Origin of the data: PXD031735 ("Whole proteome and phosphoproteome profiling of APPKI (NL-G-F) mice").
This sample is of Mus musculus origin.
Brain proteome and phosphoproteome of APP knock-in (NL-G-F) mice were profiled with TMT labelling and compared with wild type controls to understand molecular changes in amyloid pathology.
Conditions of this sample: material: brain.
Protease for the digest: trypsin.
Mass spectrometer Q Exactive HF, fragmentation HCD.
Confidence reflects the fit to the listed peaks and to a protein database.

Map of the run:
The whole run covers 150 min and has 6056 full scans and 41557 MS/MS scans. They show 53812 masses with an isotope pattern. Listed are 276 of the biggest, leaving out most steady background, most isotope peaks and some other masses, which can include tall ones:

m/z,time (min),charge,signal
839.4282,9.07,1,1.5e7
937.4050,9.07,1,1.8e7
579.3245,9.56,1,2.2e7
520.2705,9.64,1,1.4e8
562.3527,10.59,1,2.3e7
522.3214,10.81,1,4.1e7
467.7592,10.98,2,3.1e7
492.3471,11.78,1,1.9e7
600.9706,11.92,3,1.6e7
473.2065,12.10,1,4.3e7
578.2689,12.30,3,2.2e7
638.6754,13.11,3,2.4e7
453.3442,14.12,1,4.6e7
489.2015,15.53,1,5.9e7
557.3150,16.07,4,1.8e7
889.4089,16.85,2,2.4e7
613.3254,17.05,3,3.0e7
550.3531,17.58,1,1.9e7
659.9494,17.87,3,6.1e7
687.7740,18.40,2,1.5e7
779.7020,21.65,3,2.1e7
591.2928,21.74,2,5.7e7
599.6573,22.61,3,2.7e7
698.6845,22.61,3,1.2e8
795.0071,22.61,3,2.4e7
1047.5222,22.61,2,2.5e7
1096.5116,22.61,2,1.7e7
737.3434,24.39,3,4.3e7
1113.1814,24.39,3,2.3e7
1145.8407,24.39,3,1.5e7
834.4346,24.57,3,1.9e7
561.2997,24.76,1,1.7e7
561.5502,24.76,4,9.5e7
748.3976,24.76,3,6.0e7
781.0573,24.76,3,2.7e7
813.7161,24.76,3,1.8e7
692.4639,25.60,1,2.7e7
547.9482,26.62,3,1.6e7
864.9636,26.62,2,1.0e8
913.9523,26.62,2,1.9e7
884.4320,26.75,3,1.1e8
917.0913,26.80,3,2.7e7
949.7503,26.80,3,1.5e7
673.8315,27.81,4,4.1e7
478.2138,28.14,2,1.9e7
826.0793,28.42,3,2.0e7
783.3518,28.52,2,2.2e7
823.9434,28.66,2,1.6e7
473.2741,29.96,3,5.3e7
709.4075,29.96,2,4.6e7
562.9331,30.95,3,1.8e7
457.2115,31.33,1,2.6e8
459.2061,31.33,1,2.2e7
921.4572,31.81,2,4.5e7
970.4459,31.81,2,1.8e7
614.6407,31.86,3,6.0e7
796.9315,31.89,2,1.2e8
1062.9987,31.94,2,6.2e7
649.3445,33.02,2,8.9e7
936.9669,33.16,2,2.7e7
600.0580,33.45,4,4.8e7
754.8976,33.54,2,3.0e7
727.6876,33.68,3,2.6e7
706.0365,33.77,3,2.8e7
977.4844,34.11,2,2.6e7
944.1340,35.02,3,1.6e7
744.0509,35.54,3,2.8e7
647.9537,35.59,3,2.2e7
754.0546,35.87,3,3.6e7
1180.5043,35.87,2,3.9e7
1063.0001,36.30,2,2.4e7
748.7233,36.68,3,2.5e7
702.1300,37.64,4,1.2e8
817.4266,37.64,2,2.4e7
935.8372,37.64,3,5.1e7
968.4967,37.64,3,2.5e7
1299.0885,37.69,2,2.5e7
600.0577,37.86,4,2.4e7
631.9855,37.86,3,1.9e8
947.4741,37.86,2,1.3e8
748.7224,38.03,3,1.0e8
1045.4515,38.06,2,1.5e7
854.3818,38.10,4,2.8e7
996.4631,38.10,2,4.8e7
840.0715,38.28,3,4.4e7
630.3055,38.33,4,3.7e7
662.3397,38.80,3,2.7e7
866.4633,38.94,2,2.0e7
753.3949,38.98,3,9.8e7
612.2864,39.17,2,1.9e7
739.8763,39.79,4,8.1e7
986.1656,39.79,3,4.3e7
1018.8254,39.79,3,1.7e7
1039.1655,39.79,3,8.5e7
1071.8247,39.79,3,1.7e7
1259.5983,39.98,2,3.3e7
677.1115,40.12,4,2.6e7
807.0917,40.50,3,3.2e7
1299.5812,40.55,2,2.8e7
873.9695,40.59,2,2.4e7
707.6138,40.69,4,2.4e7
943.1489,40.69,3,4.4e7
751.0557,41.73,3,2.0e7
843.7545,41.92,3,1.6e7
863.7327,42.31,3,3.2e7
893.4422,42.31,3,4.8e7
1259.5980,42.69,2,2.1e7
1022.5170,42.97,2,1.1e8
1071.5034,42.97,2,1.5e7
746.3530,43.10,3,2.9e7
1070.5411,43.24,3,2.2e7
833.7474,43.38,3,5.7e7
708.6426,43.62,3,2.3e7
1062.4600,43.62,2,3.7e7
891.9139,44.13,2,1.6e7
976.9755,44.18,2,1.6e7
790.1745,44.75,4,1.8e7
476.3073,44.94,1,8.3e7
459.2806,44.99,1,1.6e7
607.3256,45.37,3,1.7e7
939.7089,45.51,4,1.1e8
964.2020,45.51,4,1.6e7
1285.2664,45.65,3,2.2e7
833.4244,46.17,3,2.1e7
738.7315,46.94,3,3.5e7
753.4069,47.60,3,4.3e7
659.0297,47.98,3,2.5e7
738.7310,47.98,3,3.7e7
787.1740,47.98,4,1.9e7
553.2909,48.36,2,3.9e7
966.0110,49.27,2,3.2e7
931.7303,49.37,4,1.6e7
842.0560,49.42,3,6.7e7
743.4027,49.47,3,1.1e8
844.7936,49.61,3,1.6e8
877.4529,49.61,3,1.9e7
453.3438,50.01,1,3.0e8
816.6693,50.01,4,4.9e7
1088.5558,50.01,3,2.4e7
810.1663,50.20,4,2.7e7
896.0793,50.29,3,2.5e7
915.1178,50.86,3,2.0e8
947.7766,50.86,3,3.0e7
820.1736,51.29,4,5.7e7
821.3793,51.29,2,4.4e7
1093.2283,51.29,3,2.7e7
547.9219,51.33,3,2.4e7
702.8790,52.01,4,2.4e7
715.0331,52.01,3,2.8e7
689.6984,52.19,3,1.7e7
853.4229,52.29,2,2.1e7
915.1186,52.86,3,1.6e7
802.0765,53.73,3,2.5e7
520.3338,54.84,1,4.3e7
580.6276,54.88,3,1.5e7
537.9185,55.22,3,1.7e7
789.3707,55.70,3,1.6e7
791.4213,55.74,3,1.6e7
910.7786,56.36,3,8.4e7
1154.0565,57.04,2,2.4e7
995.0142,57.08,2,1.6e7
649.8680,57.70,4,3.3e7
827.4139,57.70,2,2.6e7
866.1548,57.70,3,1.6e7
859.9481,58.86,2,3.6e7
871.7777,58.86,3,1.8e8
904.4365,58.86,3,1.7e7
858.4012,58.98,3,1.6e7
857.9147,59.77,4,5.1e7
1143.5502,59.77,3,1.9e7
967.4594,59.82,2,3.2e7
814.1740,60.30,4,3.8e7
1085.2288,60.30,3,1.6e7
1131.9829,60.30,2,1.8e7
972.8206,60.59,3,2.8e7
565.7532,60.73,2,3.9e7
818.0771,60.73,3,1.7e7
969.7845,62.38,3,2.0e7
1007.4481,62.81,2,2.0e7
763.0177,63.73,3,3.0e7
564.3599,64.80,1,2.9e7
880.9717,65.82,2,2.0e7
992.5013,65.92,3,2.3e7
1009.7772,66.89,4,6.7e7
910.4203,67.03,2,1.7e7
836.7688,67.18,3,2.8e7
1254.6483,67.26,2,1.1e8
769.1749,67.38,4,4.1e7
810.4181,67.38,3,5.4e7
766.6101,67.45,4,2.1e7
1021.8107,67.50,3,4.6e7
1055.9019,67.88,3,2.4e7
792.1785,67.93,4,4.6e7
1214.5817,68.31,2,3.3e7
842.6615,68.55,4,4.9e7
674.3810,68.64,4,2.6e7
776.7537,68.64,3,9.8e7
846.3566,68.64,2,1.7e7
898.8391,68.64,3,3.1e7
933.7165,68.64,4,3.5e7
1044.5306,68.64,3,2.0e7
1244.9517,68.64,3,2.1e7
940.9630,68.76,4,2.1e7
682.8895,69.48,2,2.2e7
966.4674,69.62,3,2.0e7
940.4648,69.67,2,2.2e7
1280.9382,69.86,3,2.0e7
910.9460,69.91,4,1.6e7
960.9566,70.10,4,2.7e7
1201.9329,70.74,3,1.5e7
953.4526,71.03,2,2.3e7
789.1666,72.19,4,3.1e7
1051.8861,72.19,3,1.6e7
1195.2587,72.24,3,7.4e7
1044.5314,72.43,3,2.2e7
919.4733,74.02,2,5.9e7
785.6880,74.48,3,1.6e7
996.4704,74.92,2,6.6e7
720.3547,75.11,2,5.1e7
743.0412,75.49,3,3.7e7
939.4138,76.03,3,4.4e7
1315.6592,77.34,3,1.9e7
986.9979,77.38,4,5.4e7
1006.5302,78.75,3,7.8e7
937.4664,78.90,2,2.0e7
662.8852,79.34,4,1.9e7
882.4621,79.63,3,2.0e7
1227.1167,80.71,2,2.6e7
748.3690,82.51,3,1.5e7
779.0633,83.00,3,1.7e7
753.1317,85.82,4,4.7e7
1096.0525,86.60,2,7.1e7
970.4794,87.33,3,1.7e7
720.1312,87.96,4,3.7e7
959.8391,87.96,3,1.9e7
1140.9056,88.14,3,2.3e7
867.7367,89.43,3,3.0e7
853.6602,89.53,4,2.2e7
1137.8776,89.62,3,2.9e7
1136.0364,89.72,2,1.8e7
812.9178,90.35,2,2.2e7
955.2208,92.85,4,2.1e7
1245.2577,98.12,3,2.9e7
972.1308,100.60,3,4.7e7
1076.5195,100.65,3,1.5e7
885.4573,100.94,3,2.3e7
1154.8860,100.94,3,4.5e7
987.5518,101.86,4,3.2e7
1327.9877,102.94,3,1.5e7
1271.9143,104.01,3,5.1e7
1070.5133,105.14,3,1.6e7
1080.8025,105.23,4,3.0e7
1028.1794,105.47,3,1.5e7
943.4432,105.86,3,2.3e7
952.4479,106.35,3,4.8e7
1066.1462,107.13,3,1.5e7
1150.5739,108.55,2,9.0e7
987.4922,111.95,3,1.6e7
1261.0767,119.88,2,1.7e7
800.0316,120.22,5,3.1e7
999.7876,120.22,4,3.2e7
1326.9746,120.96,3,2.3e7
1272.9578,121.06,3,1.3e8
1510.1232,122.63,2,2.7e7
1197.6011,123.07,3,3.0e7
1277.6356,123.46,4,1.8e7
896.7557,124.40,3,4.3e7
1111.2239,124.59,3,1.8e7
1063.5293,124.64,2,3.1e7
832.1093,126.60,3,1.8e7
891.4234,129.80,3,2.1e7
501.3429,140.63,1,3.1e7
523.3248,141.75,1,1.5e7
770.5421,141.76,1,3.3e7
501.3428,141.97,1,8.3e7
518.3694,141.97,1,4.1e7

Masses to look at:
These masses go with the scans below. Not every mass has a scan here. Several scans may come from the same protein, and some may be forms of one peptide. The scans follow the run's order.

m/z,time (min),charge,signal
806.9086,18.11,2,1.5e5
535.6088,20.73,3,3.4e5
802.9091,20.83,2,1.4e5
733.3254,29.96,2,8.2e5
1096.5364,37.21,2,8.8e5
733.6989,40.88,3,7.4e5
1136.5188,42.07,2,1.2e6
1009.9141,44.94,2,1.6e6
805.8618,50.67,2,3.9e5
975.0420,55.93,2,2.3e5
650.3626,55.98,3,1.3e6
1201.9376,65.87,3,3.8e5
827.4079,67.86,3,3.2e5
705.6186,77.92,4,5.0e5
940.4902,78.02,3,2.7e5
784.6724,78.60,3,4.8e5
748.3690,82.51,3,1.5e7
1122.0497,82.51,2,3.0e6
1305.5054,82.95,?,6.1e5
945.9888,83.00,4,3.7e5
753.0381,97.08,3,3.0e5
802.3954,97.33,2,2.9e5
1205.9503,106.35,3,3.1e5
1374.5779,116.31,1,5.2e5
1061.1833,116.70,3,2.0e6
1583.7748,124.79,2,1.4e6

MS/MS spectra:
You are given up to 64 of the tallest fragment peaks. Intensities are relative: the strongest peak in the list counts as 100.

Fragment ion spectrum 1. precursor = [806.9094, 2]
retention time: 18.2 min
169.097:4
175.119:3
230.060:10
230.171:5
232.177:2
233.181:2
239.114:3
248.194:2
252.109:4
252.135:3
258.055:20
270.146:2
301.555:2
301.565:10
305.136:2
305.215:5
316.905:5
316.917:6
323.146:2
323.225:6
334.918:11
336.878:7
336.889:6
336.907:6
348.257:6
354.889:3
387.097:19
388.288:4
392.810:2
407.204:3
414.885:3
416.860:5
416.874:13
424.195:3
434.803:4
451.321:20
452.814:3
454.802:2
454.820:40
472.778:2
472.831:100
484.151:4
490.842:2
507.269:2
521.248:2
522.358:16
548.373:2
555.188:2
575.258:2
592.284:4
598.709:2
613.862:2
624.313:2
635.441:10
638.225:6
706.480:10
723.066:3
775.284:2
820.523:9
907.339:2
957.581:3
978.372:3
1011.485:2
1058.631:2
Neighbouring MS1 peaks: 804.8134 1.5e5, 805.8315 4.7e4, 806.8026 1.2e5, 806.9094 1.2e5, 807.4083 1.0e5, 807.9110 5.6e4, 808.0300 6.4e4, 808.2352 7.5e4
Fragment assignments: 305.22 -> intact tag, 451.32 -> y_1, 522.36 -> y_2, 635.44 -> y_3, 820.52 -> y_5-NH3, 957.58 -> y_6-NH3, 978.37 -> b_5
Ranked matches:
1. [TMTpro]-S[Phospho]S[Phospho]HTTIAK[TMTpro], probability 35%
2. [TMTpro]-S[Phospho]SHT[Phospho]TIAK[TMTpro], probability 20%
3. [TMTpro]-S[Phospho]SHTT[Phospho]IAK[TMTpro], probability 10%
4. [TMTpro]-SS[Phospho]HT[Phospho]TIAK[TMTpro], probability 10%
Protein: Histone demethylase UTY (Uty, P79457), if the peptide is right

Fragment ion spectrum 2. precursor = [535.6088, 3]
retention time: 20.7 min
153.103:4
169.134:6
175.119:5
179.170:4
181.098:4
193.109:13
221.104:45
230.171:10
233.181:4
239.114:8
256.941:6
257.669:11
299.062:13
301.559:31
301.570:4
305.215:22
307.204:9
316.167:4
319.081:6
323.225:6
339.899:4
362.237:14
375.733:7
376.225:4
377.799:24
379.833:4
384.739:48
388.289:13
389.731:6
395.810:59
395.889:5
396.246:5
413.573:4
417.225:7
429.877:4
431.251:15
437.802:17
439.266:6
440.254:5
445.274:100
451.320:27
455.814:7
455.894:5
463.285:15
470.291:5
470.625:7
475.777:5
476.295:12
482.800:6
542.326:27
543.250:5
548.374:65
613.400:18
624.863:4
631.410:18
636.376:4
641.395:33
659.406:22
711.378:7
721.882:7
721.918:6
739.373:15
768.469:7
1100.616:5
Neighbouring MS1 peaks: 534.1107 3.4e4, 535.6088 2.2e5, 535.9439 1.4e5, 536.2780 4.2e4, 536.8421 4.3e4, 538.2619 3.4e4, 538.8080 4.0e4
Fragment assignments: 305.22 -> intact tag, 319.08 -> int(HT[Phospho]), 362.24 -> b_1, 384.74 -> y_4-H3PO4++, 389.73 -> b_5-H3PO4++, 445.27 -> b_2-H3PO4, 451.32 -> y_1, 482.80 -> y_6-H3PO4++, 542.33 -> b_3-H3PO4, 543.25 -> b_2, 548.37 -> y_2, 631.41 -> y_3-H3PO4, 641.40 -> b_4-H3PO4, 711.38 -> y_3-H2O, 739.37 -> b_4, 768.47 -> y_4-H3PO4
Ranked matches:
1. [TMTpro]-GT[Phospho]PVHT[Phospho]PK[TMTpro], probability 99%
Protein: Serine/threonine-protein kinase BRSK2 (Brsk2, Q69Z98)

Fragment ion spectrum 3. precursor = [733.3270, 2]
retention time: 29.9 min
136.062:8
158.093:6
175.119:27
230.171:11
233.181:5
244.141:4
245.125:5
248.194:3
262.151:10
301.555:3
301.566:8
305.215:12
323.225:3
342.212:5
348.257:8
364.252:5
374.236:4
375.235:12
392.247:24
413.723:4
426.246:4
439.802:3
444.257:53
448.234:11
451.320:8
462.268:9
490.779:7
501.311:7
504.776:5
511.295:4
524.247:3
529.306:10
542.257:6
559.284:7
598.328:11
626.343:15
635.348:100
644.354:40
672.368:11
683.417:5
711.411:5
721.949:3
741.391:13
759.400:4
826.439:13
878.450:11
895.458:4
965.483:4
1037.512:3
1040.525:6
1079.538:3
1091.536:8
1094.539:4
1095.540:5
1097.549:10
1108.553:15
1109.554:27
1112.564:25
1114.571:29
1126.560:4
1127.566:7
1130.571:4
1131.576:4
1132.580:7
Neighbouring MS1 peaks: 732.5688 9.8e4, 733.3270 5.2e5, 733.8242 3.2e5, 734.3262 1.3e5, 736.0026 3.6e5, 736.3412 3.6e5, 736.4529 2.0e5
Fragment assignments: 158.09 -> y_1-NH3, 175.12 -> y_1, 244.14 -> y_2-H2O, 245.13 -> y_2-NH3, 262.15 -> y_2, 305.22 -> intact tag, 364.25 -> a_1, 375.24 -> y_3, 392.25 -> b_1, 413.72 -> b_5-H3PO4++, 444.26 -> y_4-H3PO4, 501.31 -> a_2, 511.30 -> b_2-H2O, 529.31 -> b_2, 559.28 -> y_5-H3PO4, 598.33 -> b_3-H3PO4, 672.37 -> y_6-H3PO4, 711.41 -> b_4-H3PO4, 826.44 -> b_5-H3PO4
Ranked matches:
1. [TMTpro]-SHS[Phospho]LDS[Phospho]LSR, probability 95%
2. [TMTpro]-S[Phospho]HSLDS[Phospho]LSR, probability 5%
Protein: Coiled-coil domain-containing protein 177 (Ccdc177, Q3UHB8)

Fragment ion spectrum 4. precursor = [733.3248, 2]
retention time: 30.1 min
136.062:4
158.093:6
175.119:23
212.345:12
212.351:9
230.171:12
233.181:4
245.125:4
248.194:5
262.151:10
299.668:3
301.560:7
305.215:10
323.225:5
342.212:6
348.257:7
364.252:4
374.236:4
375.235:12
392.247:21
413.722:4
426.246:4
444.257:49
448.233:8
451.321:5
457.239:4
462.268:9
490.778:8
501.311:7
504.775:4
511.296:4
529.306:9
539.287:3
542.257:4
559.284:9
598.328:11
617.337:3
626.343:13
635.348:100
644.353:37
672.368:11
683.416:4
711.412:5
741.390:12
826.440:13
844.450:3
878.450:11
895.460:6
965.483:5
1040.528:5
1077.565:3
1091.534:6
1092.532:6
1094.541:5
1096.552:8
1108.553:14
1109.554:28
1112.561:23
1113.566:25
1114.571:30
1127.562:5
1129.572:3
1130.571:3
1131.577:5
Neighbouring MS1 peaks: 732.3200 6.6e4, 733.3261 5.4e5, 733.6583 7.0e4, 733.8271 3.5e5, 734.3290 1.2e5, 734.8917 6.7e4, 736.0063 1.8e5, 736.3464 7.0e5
Same precursor as scan 3 and at about the same time. Shared peaks include that scan's b_1, b_2, y_1, y_2 and y_3.
Fragment assignments: 158.09 -> y_1-NH3, 175.12 -> y_1, 245.13 -> y_2-NH3, 262.15 -> y_2, 305.22 -> intact tag, 364.25 -> a_1, 375.24 -> y_3, 392.25 -> b_1, 413.72 -> b_5-H3PO4++, 444.26 -> y_4-H3PO4, 501.31 -> a_2, 511.30 -> b_2-H2O, 529.31 -> b_2, 559.28 -> y_5-H3PO4, 598.33 -> b_3-H3PO4, 672.37 -> y_6-H3PO4, 711.41 -> b_4-H3PO4, 826.44 -> b_5-H3PO4
Ranked matches:
1. [TMTpro]-SHS[Phospho]LDS[Phospho]LSR, probability 99%
Protein: Coiled-coil domain-containing protein 177 (Ccdc177, Q3UHB8)

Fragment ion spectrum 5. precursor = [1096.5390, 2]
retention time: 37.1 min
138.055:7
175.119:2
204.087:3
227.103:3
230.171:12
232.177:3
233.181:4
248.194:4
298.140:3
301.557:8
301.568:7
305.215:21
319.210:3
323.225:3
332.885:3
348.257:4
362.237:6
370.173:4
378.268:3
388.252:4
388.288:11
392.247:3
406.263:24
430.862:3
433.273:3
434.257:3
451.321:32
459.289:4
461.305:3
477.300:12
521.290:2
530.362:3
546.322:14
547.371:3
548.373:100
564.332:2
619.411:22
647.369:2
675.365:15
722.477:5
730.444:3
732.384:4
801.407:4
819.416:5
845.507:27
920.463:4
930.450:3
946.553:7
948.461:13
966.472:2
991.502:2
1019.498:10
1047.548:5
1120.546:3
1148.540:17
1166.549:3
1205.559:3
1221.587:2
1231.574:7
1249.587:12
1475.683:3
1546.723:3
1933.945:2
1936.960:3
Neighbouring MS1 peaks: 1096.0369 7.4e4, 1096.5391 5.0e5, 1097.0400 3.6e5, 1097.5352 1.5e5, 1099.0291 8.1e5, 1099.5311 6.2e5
Fragment assignments: 227.10 -> int(PE), 298.14 -> int(PEA), 305.22 -> intact tag, 378.27 -> a_1, 406.26 -> b_1, 451.32 -> y_1, 459.29 -> b_2-H2O, 477.30 -> b_2, 530.36 -> y_2-H2O, 546.32 -> b_3-H3PO4, 548.37 -> y_2, 619.41 -> y_3, 675.37 -> b_4-H3PO4, 730.44 -> y_4-H2O, 732.38 -> b_5-H3PO4, 819.42 -> b_6-H3PO4, 845.51 -> y_5, 946.55 -> y_6, 948.46 -> b_7-H3PO4, 1019.50 -> b_8-H3PO4, 1047.55 -> prec-H3PO4++, 1148.54 -> b_9-H3PO4, 1249.59 -> b_10-H3PO4, 1475.68 -> b_12-H3PO4, 1546.72 -> b_13-H3PO4
Ranked matches:
1. [TMTpro]-TAS[Phospho]EGSEAETPEAPK[TMTpro], probability 75%
2. [TMTpro]-TASEGS[Phospho]EAETPEAPK[TMTpro], probability 25%
Protein: La-related protein 7 (Larp7, Q05CL8)

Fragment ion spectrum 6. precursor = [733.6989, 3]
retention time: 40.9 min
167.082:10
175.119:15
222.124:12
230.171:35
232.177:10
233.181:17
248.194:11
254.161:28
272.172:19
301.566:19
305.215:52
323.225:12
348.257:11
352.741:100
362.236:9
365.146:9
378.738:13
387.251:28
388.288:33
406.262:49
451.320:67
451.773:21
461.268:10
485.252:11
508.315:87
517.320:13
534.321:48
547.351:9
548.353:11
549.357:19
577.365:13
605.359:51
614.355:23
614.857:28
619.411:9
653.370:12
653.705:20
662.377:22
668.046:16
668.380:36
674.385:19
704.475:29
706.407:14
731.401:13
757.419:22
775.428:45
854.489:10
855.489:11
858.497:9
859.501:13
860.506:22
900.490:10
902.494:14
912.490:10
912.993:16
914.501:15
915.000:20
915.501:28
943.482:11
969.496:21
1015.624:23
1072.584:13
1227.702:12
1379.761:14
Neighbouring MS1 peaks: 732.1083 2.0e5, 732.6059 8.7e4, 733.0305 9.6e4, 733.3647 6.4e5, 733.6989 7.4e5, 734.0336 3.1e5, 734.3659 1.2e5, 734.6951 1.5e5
Fragment assignments: 254.16 -> int(PR), 305.22 -> intact tag, 352.74 -> y_3++, 387.25 -> y_4-H3PO4++, 406.26 -> b_1, 451.32 -> y_1, 451.77 -> y_5-H3PO4++, 508.32 -> y_6-H3PO4++, 534.32 -> b_2, 577.37 -> a_3, 605.36 -> b_3, 614.36 -> y_8-H3PO4++, 614.86 -> y_8-H3PO4++ isotope, 704.48 -> y_3, 706.41 -> b_4, 775.43 -> b_5-H3PO4, 1015.62 -> y_6-H3PO4, 1227.70 -> y_8-H3PO4
Ranked matches:
1. [TMTpro]-TQATS[Phospho]PDLES[Phospho]PRK[TMTpro] picked at isotope +1, probability 35%
Protein: [F-actin]-monooxygenase MICAL2 (Mical2, Q8BML1), if the peptide is right

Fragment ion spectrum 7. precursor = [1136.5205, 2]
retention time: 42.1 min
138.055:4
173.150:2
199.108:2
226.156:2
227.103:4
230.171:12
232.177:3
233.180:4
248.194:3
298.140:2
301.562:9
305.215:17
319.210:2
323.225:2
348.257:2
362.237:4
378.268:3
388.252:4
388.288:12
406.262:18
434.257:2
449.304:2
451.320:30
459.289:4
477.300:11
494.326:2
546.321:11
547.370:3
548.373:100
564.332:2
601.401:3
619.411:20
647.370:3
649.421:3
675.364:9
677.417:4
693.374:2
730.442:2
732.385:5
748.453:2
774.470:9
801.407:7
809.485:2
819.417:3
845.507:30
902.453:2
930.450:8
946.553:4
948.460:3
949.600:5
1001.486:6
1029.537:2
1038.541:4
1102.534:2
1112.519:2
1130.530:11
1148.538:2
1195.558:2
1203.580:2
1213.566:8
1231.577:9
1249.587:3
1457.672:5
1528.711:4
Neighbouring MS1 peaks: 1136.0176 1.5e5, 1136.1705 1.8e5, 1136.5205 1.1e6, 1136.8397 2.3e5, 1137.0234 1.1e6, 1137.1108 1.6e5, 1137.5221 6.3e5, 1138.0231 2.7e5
Fragment assignments: 199.11 -> int(PE-CO), 227.10 -> int(PE), 298.14 -> int(PEA), 305.22 -> intact tag, 378.27 -> a_1, 406.26 -> b_1, 449.30 -> a_2, 451.32 -> y_1, 459.29 -> b_2-H2O, 477.30 -> b_2, 546.32 -> b_3-H2O, 548.37 -> y_2, 564.33 -> b_3, 601.40 -> y_3-H2O, 619.41 -> y_3, 675.36 -> b_4-H2O, 693.37 -> b_4, 730.44 -> y_4-H2O, 732.39 -> b_5-H2O, 748.45 -> y_4, 819.42 -> b_6-H3PO4, 845.51 -> y_5, 948.46 -> b_7-H3PO4, 1148.54 -> b_9-H3PO4
Ranked matches:
1. [TMTpro]-TASEGS[Phospho]EAET[Phospho]PEAPK[TMTpro], probability 85%
2. [TMTpro]-TAS[Phospho]EGSEAET[Phospho]PEAPK[TMTpro], probability 10%
Protein: La-related protein 7 (Larp7, Q05CL8)

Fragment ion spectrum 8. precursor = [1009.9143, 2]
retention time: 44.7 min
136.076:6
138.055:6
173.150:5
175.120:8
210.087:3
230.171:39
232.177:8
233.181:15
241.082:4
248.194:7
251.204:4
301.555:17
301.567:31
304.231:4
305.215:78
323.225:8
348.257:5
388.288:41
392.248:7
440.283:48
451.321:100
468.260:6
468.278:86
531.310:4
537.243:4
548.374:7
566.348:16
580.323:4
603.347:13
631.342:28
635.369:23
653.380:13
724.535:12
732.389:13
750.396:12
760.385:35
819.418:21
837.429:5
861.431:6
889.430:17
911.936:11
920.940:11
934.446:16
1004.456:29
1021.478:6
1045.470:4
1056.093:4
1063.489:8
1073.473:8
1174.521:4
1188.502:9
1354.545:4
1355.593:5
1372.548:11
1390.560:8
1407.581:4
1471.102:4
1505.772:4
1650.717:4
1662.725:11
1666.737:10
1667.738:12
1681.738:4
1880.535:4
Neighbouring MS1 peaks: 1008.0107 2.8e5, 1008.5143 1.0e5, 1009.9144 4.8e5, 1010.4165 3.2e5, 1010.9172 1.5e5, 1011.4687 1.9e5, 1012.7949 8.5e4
Fragment assignments: 136.08 -> Imm-Y, 305.22 -> intact tag, 440.28 -> a_1, 451.32 -> y_1, 468.28 -> b_1, 566.35 -> y_2, 603.35 -> a_2, 631.34 -> b_2, 635.37 -> y_3-H3PO4, 732.39 -> a_3, 750.40 -> y_4-H3PO4, 760.39 -> b_3, 861.43 -> a_4, 889.43 -> b_4, 1004.46 -> b_5, 1073.47 -> b_6-H3PO4, 1188.50 -> b_7-H3PO4
Ranked matches:
1. [TMTpro]-YYEEDS[Phospho]DS[Phospho]DK[TMTpro], probability 99%
Protein: E3 ubiquitin-protein ligase Praja-1 (Pja1, O55176)

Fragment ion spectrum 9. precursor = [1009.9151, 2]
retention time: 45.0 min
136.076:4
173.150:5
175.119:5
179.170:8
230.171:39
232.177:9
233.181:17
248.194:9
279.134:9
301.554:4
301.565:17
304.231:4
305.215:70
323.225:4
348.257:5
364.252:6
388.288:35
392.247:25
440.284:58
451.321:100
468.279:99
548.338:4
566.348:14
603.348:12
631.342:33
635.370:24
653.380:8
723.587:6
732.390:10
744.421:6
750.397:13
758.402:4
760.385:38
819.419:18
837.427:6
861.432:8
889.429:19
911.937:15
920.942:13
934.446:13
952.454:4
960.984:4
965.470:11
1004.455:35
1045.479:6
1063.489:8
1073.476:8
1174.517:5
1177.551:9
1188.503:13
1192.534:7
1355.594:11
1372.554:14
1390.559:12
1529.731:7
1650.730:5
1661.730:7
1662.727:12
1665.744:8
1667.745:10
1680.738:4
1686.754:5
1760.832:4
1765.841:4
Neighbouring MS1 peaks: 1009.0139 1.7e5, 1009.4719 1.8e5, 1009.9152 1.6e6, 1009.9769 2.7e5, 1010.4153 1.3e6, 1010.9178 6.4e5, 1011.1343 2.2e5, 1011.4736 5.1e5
The same precursor as scan 8 and at about the same time. Recurring here: scan 8's b_1, b_2, b_3, b_4, b_5, y_1 and y_2.
Fragment assignments: 136.08 -> Imm-Y, 305.22 -> intact tag, 440.28 -> a_1, 451.32 -> y_1, 468.28 -> b_1, 548.34 -> y_2-H2O, 566.35 -> y_2, 603.35 -> a_2, 631.34 -> b_2, 635.37 -> y_3-H3PO4, 732.39 -> a_3, 750.40 -> y_4-H3PO4, 760.39 -> b_3, 861.43 -> a_4, 889.43 -> b_4, 1004.46 -> b_5, 1073.48 -> b_6-H3PO4, 1188.50 -> b_7-H3PO4
Ranked matches:
1. [TMTpro]-YYEEDS[Phospho]DS[Phospho]DK[TMTpro], probability 99%
Protein: E3 ubiquitin-protein ligase Praja-1 (Pja1, O55176)

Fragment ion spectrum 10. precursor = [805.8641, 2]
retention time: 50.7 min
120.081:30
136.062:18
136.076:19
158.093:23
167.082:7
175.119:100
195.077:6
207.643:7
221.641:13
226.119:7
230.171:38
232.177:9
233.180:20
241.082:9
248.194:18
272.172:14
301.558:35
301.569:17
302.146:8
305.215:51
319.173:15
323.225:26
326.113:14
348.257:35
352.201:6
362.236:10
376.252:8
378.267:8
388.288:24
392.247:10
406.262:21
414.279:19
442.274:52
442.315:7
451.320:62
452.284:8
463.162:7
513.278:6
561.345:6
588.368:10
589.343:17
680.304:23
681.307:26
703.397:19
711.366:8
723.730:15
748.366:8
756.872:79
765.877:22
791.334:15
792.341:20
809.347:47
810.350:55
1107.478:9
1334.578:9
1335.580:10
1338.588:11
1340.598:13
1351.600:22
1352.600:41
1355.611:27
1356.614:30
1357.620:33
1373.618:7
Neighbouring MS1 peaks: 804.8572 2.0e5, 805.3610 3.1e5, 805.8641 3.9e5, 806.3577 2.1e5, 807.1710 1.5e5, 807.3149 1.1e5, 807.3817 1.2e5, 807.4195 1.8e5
Fragment assignments: 158.09 -> y_1-NH3, 175.12 -> y_1, 302.15 -> y_3-NH3, 305.22 -> intact tag, 319.17 -> y_3, 378.27 -> a_1, 406.26 -> b_1, 463.16 -> y_4-NH3, 588.37 -> b_3-H3PO4, 680.30 -> y_6, 681.31 -> y_6 isotope, 703.40 -> b_4-H3PO4, 791.33 -> y_7-H2O, 792.34 -> y_7-H2O isotope, 809.35 -> y_7, 810.35 -> y_7 isotope
Ranked matches:
1. [+304.2071]-TLS[+79.9663]DESLC[+58.0055]SGR picked at isotope +1, probability 90%
Protein: Signal-induced proliferation-associated 1-like protein 3 (Sipa1l3, G3X9J0)

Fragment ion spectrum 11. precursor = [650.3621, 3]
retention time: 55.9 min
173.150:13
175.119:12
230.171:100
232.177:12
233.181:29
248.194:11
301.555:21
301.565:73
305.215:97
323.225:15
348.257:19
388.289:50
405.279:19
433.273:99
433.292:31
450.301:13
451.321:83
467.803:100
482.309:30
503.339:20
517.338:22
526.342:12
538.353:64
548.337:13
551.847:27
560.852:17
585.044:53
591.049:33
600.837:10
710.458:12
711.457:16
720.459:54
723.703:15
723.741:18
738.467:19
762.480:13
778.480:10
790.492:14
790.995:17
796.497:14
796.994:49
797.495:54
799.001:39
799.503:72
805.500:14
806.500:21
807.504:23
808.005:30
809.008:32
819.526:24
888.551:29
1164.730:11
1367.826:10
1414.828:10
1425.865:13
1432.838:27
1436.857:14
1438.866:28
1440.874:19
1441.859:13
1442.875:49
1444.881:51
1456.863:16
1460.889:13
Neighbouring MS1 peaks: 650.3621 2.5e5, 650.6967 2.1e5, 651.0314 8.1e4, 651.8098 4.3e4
Fragment assignments: 305.22 -> intact tag, 405.28 -> a_1, 433.27 -> b_1, 433.29 -> b_2++, 451.32 -> y_1, 467.80 -> b_3-H3PO4++, 517.34 -> b_4-H3PO4++, 538.35 -> y_2, 600.84 -> b_5-H3PO4++, 720.46 -> y_4-H3PO4, 819.53 -> y_5-H3PO4
Ranked matches:
1. [TMTpro]-QK[TMTpro]S[Phospho]VS[Phospho]LSK[TMTpro], probability 98%
Protein: TBC1 domain family member 24 (Tbc1d24, Q3UUG6)

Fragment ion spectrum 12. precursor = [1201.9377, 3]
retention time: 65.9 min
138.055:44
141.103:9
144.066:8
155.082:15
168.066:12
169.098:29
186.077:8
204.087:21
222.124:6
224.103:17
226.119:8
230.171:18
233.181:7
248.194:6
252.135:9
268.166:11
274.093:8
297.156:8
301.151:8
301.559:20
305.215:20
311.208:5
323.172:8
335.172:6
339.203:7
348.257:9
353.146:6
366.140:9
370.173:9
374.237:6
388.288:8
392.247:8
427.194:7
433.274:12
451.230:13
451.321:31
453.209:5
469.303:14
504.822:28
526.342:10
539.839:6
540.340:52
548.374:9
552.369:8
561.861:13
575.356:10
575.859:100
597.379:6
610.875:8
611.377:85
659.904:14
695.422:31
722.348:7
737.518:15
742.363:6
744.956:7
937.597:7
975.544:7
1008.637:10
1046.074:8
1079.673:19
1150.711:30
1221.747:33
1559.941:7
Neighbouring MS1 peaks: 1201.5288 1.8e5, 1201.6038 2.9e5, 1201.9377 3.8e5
Fragment assignments: -
Ranked matches: not identified

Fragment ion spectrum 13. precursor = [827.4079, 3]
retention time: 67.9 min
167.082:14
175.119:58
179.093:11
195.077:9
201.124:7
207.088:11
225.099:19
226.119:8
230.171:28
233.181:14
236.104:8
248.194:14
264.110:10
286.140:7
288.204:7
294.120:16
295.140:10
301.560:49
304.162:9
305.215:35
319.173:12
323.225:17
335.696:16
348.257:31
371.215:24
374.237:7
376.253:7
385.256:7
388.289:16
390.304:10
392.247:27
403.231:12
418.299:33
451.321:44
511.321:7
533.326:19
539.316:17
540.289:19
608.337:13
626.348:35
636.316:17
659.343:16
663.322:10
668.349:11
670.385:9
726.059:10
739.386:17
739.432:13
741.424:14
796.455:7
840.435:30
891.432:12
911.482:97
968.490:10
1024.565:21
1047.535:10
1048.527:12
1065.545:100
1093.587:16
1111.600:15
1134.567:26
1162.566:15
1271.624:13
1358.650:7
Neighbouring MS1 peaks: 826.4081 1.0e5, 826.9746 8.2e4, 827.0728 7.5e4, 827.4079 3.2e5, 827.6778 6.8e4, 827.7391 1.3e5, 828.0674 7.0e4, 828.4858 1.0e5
Fragment assignments: 175.12 -> y_1, 201.12 -> int(SL), 207.09 -> int(SH-H2O), 225.10 -> int(SH), 226.12 -> int(PQ), 286.14 -> int(LGD), 304.16 -> y_2, 305.22 -> intact tag, 392.25 -> b_1, 403.23 -> y_3, 511.32 -> a_2, 539.32 -> b_2, 540.29 -> y_4, 608.34 -> b_3-H2O, 626.35 -> b_3, 636.32 -> y_11-H3PO4++, 659.34 -> b_10-H3PO4++, 663.32 -> int(PQTAQH), 668.35 -> y_5, 739.39 -> y_6, 739.43 -> b_4, 796.46 -> b_5, 840.44 -> y_7, 911.48 -> b_6, 968.49 -> y_8, 1024.57 -> b_7, 1047.54 -> y_9-H2O, 1048.53 -> y_9-NH3, 1065.55 -> y_9, 1093.59 -> b_8-H2O, 1111.60 -> b_8, 1134.57 -> y_10-H3PO4, 1271.62 -> y_11-H3PO4, 1358.65 -> y_12-H3PO4
Ranked matches:
1. [TMTpro]-SFSLGDLSHS[Phospho]PQTAQHVER, probability 90%
Protein: Coiled-coil domain-containing protein 177 (Ccdc177, Q3UHB8)

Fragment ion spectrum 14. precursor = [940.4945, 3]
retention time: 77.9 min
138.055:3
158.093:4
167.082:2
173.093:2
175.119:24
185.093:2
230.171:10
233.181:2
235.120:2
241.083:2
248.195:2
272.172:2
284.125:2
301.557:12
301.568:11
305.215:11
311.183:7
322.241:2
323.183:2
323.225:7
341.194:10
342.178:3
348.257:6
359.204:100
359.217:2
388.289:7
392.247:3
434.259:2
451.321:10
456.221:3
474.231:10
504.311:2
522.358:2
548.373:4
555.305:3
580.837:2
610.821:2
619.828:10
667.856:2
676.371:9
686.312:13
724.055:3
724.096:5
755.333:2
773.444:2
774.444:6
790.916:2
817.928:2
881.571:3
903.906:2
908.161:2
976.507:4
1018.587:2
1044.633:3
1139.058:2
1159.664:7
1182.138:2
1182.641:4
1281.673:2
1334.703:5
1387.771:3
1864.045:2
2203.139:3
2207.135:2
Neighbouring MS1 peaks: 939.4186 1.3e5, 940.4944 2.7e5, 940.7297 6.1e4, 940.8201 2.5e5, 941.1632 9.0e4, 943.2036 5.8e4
Fragment assignments: 158.09 -> y_1-NH3, 167.08 -> int(PS-H2O), 175.12 -> y_1, 185.09 -> int(PS), 305.22 -> intact tag, 341.19 -> y_3-H2O, 342.18 -> y_3-NH3, 359.20 -> y_3, 392.25 -> b_1, 456.22 -> y_4-H2O, 474.23 -> y_4, 667.86 -> y_9-H3PO4++, 686.31 -> y_6, 755.33 -> y_7-H3PO4, 881.57 -> b_3, 1018.59 -> b_10-H3PO4++, 1044.63 -> b_4, 1159.66 -> b_5, 1182.14 -> b_13-H3PO4++, 1182.64 -> b_13-H3PO4++ isotope, 1334.70 -> y_9-H3PO4, 1387.77 -> b_7
Ranked matches:
1. [TMTpro]-SGK[TMTpro]YDLDFK[TMTpro]S[Phospho]PDDPSR, probability 90%
Protein: Alpha-enolase (Eno1, P17182)

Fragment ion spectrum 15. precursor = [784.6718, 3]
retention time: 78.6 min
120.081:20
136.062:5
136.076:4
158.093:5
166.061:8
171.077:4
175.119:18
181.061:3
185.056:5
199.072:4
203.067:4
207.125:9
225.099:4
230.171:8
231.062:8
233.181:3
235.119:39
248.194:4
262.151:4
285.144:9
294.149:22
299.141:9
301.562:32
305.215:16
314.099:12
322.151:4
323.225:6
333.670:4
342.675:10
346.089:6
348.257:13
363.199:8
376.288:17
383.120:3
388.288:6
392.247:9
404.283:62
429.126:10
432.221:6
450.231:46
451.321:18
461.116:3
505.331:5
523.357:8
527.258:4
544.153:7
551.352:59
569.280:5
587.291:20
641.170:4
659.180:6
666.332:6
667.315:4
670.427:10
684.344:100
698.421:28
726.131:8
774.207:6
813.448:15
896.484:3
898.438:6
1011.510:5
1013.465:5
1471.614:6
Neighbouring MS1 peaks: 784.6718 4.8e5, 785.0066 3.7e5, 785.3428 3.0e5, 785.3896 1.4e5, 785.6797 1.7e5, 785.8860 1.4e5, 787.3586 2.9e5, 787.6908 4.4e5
Fragment assignments: 120.08 -> Imm-F, 158.09 -> y_1-NH3, 175.12 -> y_1, 203.07 -> int(DD-CO), 207.13 -> int(PH-CO), 225.10 -> int(HS), 231.06 -> int(DD), 235.12 -> int(PH), 262.15 -> y_2, 285.14 -> y_5-H2O++, 294.15 -> y_5++, 305.22 -> intact tag, 322.15 -> int(PHS), 333.67 -> y_6-H2O++, 342.68 -> y_6++, 346.09 -> int(DDD), 363.20 -> y_3, 376.29 -> a_1, 404.28 -> b_1, 432.22 -> y_4-H2O, 450.23 -> y_4, 461.12 -> int(DDDD), 523.36 -> a_2, 551.35 -> b_2, 569.28 -> y_5-H2O, 587.29 -> y_5, 666.33 -> y_6-H2O, 667.32 -> y_6-NH3, 670.43 -> a_3, 684.34 -> y_6, 698.42 -> b_3, 813.45 -> b_4, 896.48 -> b_5-H3PO4, 898.44 -> y_8, 1011.51 -> b_6-H3PO4, 1013.47 -> y_9, 1471.61 -> b_10-H3PO4
Ranked matches:
1. [TMTpro]-VFFDT[Phospho]DDDDDVPHSTSR, probability 99%
Protein: E3 ubiquitin-protein ligase Praja-1 (Pja1, O55176)

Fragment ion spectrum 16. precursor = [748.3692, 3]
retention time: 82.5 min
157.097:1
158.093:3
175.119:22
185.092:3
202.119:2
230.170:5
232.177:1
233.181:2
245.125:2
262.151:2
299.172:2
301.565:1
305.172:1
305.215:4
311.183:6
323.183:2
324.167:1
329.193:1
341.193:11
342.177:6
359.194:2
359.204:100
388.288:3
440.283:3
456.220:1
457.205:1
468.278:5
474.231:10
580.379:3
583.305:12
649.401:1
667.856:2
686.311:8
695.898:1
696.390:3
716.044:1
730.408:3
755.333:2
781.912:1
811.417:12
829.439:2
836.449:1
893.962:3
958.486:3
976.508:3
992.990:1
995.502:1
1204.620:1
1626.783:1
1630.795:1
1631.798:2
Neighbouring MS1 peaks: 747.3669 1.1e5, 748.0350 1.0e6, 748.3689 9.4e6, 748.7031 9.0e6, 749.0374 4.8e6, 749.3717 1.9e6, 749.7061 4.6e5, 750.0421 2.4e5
Against scan 14, this peptide measures about 576.38 Da lighter. The peaks in common include scan 14's y_1, y_3, y_4 and y_6.
Fragment assignments: 157.10 -> int(PS-CO), 158.09 -> y_1-NH3, 175.12 -> y_1, 185.09 -> int(PS), 245.13 -> y_2-NH3, 262.15 -> y_2, 305.22 -> intact tag, 341.19 -> y_3-H2O, 342.18 -> y_3-NH3, 359.20 -> y_3, 440.28 -> a_1, 456.22 -> y_4-H2O, 457.21 -> y_4-NH3, 468.28 -> b_1, 474.23 -> y_4, 580.38 -> int(FK[TMTpro]), 583.31 -> b_2, 667.86 -> y_9-H3PO4++, 686.31 -> y_6, 695.90 -> b_6++, 696.39 -> b_3, 730.41 -> b_7-H3PO4++, 755.33 -> y_7-H3PO4, 781.91 -> y_11-H3PO4++, 811.42 -> b_4, 836.45 -> b_9-H3PO4++, 893.96 -> b_10-H3PO4++, 958.49 -> b_5
Ranked matches:
1. [TMTpro]-YDLDFK[TMTpro]S[Phospho]PDDPSR, probability 99%
Protein: Alpha-enolase (Eno1, P17182)

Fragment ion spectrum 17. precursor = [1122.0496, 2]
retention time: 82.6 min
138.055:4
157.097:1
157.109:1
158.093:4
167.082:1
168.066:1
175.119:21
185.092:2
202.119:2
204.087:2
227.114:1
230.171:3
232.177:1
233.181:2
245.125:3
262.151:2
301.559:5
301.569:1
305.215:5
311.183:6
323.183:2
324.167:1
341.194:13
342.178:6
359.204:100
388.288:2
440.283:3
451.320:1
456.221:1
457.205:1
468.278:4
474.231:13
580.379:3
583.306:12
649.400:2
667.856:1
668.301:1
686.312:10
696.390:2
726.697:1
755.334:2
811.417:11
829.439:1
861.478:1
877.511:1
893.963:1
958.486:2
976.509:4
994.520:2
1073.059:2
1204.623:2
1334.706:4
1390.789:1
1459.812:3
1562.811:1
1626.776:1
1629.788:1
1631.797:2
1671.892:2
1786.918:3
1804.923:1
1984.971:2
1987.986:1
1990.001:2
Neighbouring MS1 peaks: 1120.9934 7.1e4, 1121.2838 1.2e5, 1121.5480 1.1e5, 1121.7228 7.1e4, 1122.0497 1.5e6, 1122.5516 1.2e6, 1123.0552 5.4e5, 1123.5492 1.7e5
Same neutral mass as scan 16, at another charge and at about the same time. The peaks in common include scan 16's b_3, b_4, b_5, y_1, y_2, y_3, y_4 and y_6.
Fragment assignments: 157.10 -> int(PS-CO), 157.11 -> y_1-H2O, 158.09 -> y_1-NH3, 167.08 -> int(PS-H2O), 175.12 -> y_1, 185.09 -> int(PS), 245.13 -> y_2-NH3, 262.15 -> y_2, 305.22 -> intact tag, 341.19 -> y_3-H2O, 342.18 -> y_3-NH3, 359.20 -> y_3, 440.28 -> a_1, 456.22 -> y_4-H2O, 457.21 -> y_4-NH3, 468.28 -> b_1, 474.23 -> y_4, 580.38 -> int(FK[TMTpro]), 583.31 -> b_2, 667.86 -> y_9-H3PO4++, 668.30 -> y_6-H2O, 686.31 -> y_6, 696.39 -> b_3, 755.33 -> y_7-H3PO4, 811.42 -> b_4, 893.96 -> b_10-H3PO4++, 958.49 -> b_5, 1073.06 -> prec-H3PO4++, 1334.71 -> y_9-H3PO4, 1390.79 -> b_6, 1459.81 -> b_7-H3PO4, 1562.81 -> y_11-H3PO4, 1671.89 -> b_9-H3PO4, 1786.92 -> b_10-H3PO4
Ranked matches:
1. [TMTpro]-YDLDFK[TMTpro]S[Phospho]PDDPSR, probability 99%
Protein: Alpha-enolase (Eno1, P17182)

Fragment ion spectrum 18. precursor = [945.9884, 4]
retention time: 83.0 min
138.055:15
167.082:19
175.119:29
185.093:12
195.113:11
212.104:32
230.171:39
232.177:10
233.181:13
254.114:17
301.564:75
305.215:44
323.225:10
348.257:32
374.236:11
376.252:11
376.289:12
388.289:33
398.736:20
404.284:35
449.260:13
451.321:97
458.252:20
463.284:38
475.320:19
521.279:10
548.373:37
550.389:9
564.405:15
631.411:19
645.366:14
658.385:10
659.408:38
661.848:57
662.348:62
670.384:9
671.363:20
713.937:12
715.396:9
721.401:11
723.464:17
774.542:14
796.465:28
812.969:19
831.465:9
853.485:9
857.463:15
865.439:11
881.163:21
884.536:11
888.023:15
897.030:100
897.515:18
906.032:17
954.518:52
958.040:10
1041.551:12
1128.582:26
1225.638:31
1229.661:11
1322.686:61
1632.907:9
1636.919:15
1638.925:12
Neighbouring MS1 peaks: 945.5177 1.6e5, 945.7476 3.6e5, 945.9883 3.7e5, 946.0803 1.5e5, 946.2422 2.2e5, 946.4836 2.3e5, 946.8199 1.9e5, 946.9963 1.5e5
Fragment assignments: 167.08 -> int(PS-H2O), 175.12 -> y_1, 185.09 -> int(PS), 195.11 -> int(PP), 212.10 -> int(PN), 305.22 -> intact tag, 398.74 -> b_5++, 449.26 -> b_6++, 458.25 -> y_3, 463.28 -> b_2, 521.28 -> y_10++, 631.41 -> a_4, 659.41 -> b_4, 661.85 -> y_13++, 662.35 -> y_13++ isotope, 671.36 -> y_6, 713.94 -> b_8++, 796.47 -> b_5, 812.97 -> b_10-H3PO4++, 857.46 -> y_8, 897.52 -> b_6, 954.52 -> y_9, 1041.55 -> y_10, 1128.58 -> y_11, 1225.64 -> y_12, 1322.69 -> y_13
Ranked matches:
1. [TMTpro]-GTPVHTPK[TMTpro]ES[Phospho]PAGTPNPTPPSSPSVGGVPWR picked at isotope +1, probability 60%
2. [TMTpro]-GTPVHTPK[TMTpro]ESPAGT[Phospho]PN[Deamidated]PTPPSSPSVGGVPWR, probability 30%
3. [TMTpro]-GTPVHTPK[TMTpro]ESPAGT[Phospho]PNPTPPSSPSVGGVPWR picked at isotope +1, probability 5%
Protein: Serine/threonine-protein kinase BRSK2 (Brsk2, Q69Z98)

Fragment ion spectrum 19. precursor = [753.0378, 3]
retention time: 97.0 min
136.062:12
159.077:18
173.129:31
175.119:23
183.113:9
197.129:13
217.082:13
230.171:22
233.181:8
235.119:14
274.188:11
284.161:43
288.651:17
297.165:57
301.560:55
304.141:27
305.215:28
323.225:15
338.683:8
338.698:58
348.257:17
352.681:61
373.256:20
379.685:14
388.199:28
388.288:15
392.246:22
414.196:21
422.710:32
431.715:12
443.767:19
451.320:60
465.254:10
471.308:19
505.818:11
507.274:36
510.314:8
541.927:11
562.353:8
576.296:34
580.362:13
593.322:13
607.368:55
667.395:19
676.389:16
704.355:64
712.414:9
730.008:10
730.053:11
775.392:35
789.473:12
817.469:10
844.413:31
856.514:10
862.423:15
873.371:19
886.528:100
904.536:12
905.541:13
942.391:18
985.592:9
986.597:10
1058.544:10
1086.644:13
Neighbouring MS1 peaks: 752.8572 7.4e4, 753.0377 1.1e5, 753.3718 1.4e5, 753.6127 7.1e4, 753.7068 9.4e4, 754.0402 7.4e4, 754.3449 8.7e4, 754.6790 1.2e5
Fragment assignments: 175.12 -> y_1, 274.19 -> y_2, 305.22 -> intact tag, 338.70 -> y_6-H3PO4++, 373.26 -> y_3, 392.25 -> b_1, 443.77 -> y_8-H3PO4++, 507.27 -> b_2, 510.31 -> y_4, 576.30 -> b_3-H3PO4, 607.37 -> y_5, 676.39 -> y_6-H3PO4, 704.36 -> b_4-H3PO4, 775.39 -> b_5-H3PO4, 789.47 -> y_7-H3PO4, 862.42 -> b_6-H3PO4, 873.37 -> b_5, 886.53 -> y_8-H3PO4, 942.39 -> b_6-H2O, 985.59 -> y_9-H3PO4, 986.60 -> y_9-H3PO4 isotope, 1086.64 -> y_10-H3PO4
Ranked matches:
1. [TMTpro]-SDS[Phospho]QASLTVPLS[Phospho]PHVVR, probability 99%
Protein: Guanine nucleotide exchange protein SMCR8 (Smcr8, Q3UMB5)

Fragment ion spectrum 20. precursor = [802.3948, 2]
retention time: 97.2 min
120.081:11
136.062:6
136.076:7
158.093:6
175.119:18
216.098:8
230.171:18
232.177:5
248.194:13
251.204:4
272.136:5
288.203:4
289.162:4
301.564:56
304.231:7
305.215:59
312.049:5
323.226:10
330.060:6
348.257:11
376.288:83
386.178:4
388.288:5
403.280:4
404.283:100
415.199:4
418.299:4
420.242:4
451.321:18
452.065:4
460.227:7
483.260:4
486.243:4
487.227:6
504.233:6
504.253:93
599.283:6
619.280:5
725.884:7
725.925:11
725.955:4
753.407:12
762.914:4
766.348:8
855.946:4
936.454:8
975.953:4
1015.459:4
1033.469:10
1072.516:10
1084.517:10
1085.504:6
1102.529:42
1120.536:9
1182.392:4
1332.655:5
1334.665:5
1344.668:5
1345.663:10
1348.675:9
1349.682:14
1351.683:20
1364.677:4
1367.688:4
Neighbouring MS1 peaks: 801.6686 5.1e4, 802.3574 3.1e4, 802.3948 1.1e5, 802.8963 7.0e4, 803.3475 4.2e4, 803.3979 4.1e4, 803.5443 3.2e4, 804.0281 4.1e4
Fragment assignments: 120.08 -> Imm-F, 158.09 -> y_1-NH3, 175.12 -> y_1, 216.10 -> int(TN), 272.14 -> y_2-NH3, 289.16 -> y_2, 305.22 -> intact tag, 376.29 -> a_1, 386.18 -> y_3-NH3, 404.28 -> b_1, 486.24 -> y_4-H2O, 487.23 -> y_4-NH3, 504.25 -> y_4, 619.28 -> y_5, 753.41 -> prec-H3PO4++, 766.35 -> y_6, 936.45 -> y_8, 1102.53 -> y_10-H3PO4
Ranked matches:
1. [TMTpro]-VPS[Phospho]GLFDTNNR, probability 99%
Protein: DENN domain-containing protein 4C (Dennd4c, A6H8H2)

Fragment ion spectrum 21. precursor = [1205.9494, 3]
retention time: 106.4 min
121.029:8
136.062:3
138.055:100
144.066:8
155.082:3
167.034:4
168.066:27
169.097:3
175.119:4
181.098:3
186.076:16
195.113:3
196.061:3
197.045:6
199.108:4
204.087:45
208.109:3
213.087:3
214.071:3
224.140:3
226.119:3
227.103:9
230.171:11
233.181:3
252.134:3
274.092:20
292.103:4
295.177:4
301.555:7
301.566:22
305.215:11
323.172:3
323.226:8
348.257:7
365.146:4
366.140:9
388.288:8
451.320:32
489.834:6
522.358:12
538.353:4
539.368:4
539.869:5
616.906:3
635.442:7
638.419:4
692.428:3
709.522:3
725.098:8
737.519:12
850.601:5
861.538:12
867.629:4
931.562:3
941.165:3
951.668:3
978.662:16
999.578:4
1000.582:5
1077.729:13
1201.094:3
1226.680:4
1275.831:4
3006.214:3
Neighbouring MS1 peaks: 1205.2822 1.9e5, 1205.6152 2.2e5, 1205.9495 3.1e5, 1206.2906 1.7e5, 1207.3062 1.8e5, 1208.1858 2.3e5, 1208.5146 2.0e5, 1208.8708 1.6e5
Fragment assignments: 305.22 -> intact tag, 451.32 -> y_1, 489.83 -> b_3++, 522.36 -> y_2, 539.37 -> b_4++, 539.87 -> b_4++ isotope, 635.44 -> y_3, 638.42 -> b_6++, 709.52 -> a_1, 737.52 -> b_1, 850.60 -> b_2, 861.54 -> y_5, 978.66 -> b_3, 1077.73 -> b_4, 1275.83 -> b_6
Ranked matches:
1. [TMTpro]-K[TMTpro]LQVPTPEEM[Oxidation]SNLT[Phospho]PESS[Phospho]PELAK[TMTpro] picked at isotope +2, probability 40%
2. [TMTpro]-K[TMTpro]LQVPTPEEM[Oxidation]SNLTPES[Phospho]S[Phospho]PELAK[TMTpro] picked at isotope +2, probability 20%
3. [TMTpro]-K[TMTpro]LQVPTPEEM[Oxidation]SNLT[Phospho]PES[Phospho]SPELAK[TMTpro] picked at isotope +2, probability 10%
4. [TMTpro]-K[TMTpro]LQVPTPEEM[Oxidation]S[Phospho]NLTPESS[Phospho]PELAK[TMTpro] picked at isotope +2, probability 10%
Protein: Serine/threonine-protein kinase BRSK2 (Brsk2, Q69Z98), if the peptide is right

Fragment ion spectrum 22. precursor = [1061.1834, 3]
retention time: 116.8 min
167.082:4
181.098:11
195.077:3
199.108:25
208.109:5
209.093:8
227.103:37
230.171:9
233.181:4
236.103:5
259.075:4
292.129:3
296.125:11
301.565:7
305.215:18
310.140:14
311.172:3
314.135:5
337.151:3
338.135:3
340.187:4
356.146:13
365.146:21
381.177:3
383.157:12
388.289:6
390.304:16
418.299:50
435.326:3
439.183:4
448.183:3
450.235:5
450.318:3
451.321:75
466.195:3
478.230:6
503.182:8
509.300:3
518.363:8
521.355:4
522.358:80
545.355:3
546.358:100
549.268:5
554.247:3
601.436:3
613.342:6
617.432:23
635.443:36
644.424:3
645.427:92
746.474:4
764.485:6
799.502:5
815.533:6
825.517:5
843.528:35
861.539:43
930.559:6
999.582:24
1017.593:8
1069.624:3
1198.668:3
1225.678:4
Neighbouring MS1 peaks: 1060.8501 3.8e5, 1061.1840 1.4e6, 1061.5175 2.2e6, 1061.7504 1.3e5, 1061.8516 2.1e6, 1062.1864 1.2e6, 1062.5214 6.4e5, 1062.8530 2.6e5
Fragment assignments: 181.10 -> int(PT-H2O), 199.11 -> int(PT), 209.09 -> int(PE-H2O), 227.10 -> int(PE), 296.13 -> int(PES-H2O), 305.22 -> intact tag, 314.14 -> int(PES), 338.14 -> int(PEE-H2O), 340.19 -> int(PEL), 356.15 -> int(PEE), 390.30 -> a_1, 418.30 -> b_1, 451.32 -> y_1, 503.18 -> int(PEEM[Oxidation]), 509.30 -> y_7-H3PO4++, 518.36 -> a_2, 522.36 -> y_2, 546.36 -> b_2, 554.25 -> int(PTPEE), 617.43 -> a_3, 635.44 -> y_3, 645.43 -> b_3, 746.47 -> y_4-H2O, 764.49 -> y_4, 815.53 -> a_5, 825.52 -> b_5-H2O, 843.53 -> b_5, 861.54 -> y_5, 930.56 -> y_6-H3PO4, 1017.59 -> y_7-H3PO4, 1069.62 -> b_7, 1198.67 -> b_8
Ranked matches:
1. [TMTpro]-LQVPTPEEM[Oxidation]SNLT[Phospho]PESS[Phospho]PELAK[TMTpro], probability 80%
2. [TMTpro]-LQVPTPEEM[Oxidation]S[Phospho]NLTPESS[Phospho]PELAK[TMTpro], probability 15%
Protein: Serine/threonine-protein kinase BRSK2 (Brsk2, Q69Z98)

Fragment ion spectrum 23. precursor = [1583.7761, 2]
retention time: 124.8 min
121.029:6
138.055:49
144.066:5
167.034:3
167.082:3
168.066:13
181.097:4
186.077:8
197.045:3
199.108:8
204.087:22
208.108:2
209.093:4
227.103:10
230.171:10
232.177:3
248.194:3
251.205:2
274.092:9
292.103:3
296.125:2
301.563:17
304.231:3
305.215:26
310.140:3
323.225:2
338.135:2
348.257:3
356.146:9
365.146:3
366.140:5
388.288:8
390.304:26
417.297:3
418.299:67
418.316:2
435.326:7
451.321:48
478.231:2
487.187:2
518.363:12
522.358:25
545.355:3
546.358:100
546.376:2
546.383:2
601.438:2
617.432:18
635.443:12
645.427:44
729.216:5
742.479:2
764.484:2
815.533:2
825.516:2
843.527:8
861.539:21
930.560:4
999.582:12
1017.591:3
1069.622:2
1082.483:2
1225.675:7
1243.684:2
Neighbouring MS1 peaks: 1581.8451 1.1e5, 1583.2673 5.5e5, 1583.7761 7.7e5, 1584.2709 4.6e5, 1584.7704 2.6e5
Fragment assignments: 181.10 -> int(PT-H2O), 199.11 -> int(PT), 209.09 -> int(PE-H2O), 227.10 -> int(PE), 305.22 -> intact tag, 338.14 -> int(PEE-H2O), 356.15 -> int(PEE), 390.30 -> a_1, 418.30 -> b_1, 451.32 -> y_1, 487.19 -> int(PEEM), 518.36 -> a_2, 522.36 -> y_2, 546.36 -> b_2, 617.43 -> a_3, 635.44 -> y_3, 645.43 -> b_3, 742.48 -> b_4, 764.48 -> y_4, 815.53 -> a_5, 825.52 -> b_5-H2O, 843.53 -> b_5, 861.54 -> y_5, 930.56 -> y_6-H3PO4, 1017.59 -> y_7-H3PO4, 1069.62 -> b_7, 1243.68 -> y_9-H3PO4
Ranked matches:
1. [TMTpro]-LQVPTPEEMSNLT[Phospho]PESS[Phospho]PELAK[TMTpro] picked at isotope +1, probability 60%
2. [TMTpro]-LQVPTPEEMS[Phospho]NLTPESS[Phospho]PELAK[TMTpro] picked at isotope +1, probability 25%
3. [TMTpro]-LQVPTPEEMSNLT[Phospho]PES[Phospho]SPELAK[TMTpro] picked at isotope +1, probability 5%
Protein: Serine/threonine-protein kinase BRSK2 (Brsk2, Q69Z98)

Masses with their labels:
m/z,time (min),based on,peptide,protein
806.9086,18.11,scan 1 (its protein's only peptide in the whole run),[TMTpro]-S[Phospho]S[Phospho]HTTIAK[TMTpro] (only a guess),"Uty, if the peptide is right (rests on one peptide)"
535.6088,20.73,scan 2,[TMTpro]-GT[Phospho]PVHT[Phospho]PK[TMTpro],Brsk2
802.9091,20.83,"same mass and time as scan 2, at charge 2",[TMTpro]-GT[Phospho]PVHT[Phospho]PK[TMTpro],Brsk2
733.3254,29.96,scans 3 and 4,[TMTpro]-SHS[Phospho]LDS[Phospho]LSR,Ccdc177
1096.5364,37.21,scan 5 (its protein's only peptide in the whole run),[TMTpro]-TAS[Phospho]EGSEAETPEAPK[TMTpro] (site uncertain),Larp7 (rests on one peptide)
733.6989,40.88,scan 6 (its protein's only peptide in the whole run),[TMTpro]-TQATS[Phospho]PDLES[Phospho]PRK[TMTpro] picked at isotope +1 (only a guess),"Mical2, if the peptide is right (rests on one peptide)"
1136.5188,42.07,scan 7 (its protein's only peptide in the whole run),[TMTpro]-TASEGS[Phospho]EAET[Phospho]PEAPK[TMTpro] (site uncertain),Larp7 (rests on one peptide)
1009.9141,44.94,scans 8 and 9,[TMTpro]-YYEEDS[Phospho]DS[Phospho]DK[TMTpro],Pja1
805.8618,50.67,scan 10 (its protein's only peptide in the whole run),[+304.2071]-TLS[+79.9663]DESLC[+58.0055]SGR picked at isotope +1,Sipa1l3 (rests on one peptide)
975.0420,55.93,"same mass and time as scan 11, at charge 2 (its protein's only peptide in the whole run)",[TMTpro]-QK[TMTpro]S[Phospho]VS[Phospho]LSK[TMTpro],Tbc1d24 (rests on one peptide)
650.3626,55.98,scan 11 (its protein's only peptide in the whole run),[TMTpro]-QK[TMTpro]S[Phospho]VS[Phospho]LSK[TMTpro],Tbc1d24 (rests on one peptide)
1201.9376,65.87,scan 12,unassigned,-
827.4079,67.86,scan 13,[TMTpro]-SFSLGDLSHS[Phospho]PQTAQHVER,Ccdc177
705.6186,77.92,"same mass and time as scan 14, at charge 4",[TMTpro]-SGK[TMTpro]YDLDFK[TMTpro]S[Phospho]PDDPSR,Eno1
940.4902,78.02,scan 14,[TMTpro]-SGK[TMTpro]YDLDFK[TMTpro]S[Phospho]PDDPSR,Eno1
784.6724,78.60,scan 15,[TMTpro]-VFFDT[Phospho]DDDDDVPHSTSR,Pja1
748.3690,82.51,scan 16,[TMTpro]-YDLDFK[TMTpro]S[Phospho]PDDPSR,Eno1
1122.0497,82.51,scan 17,[TMTpro]-YDLDFK[TMTpro]S[Phospho]PDDPSR,Eno1
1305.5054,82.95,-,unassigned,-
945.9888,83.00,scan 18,[TMTpro]-GTPVHTPK[TMTpro]ES[Phospho]PAGTPNPTPPSSPSVGGVPWR picked at isotope +1 (modification uncertain),Brsk2
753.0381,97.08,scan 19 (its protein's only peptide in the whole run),[TMTpro]-SDS[Phospho]QASLTVPLS[Phospho]PHVVR,Smcr8 (rests on one peptide)
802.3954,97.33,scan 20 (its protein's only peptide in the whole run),[TMTpro]-VPS[Phospho]GLFDTNNR,Dennd4c (rests on one peptide)
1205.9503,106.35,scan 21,[TMTpro]-K[TMTpro]LQVPTPEEM[Oxidation]SNLT[Phospho]PESS[Phospho]PELAK[TMTpro] picked at isotope +2 (only a guess),"Brsk2, if the peptide is right"
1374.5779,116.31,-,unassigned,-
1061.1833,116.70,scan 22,[TMTpro]-LQVPTPEEM[Oxidation]SNLT[Phospho]PESS[Phospho]PELAK[TMTpro] (site uncertain),Brsk2
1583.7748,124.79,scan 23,[TMTpro]-LQVPTPEEMSNLT[Phospho]PESS[Phospho]PELAK[TMTpro] picked at isotope +1 (site uncertain),Brsk2

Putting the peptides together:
- Scans 2, 18, 22 and 23: 3 peptides of Serine/threonine-protein kinase BRSK2 (Brsk2, Q69Z98). These scans cover residues 447-477 and 498-519 of its 735 residues. Scan 21 may belong here too.
- Scans 3, 4 and 13: 2 peptides of Coiled-coil domain-containing protein 177 (Ccdc177, Q3UHB8). These scans cover residues 229-237 and 301-319 of its 706 residues.
- Scans 8, 9 and 15: 2 peptides of E3 ubiquitin-protein ligase Praja-1 (Pja1, O55176). These scans cover residues 227-243 and 312-321 of its 578 residues.
- Scans 14, 16 and 17: 2 peptides of Alpha-enolase (Eno1, P17182). These scans cover residues 254-269 of its 434 residues.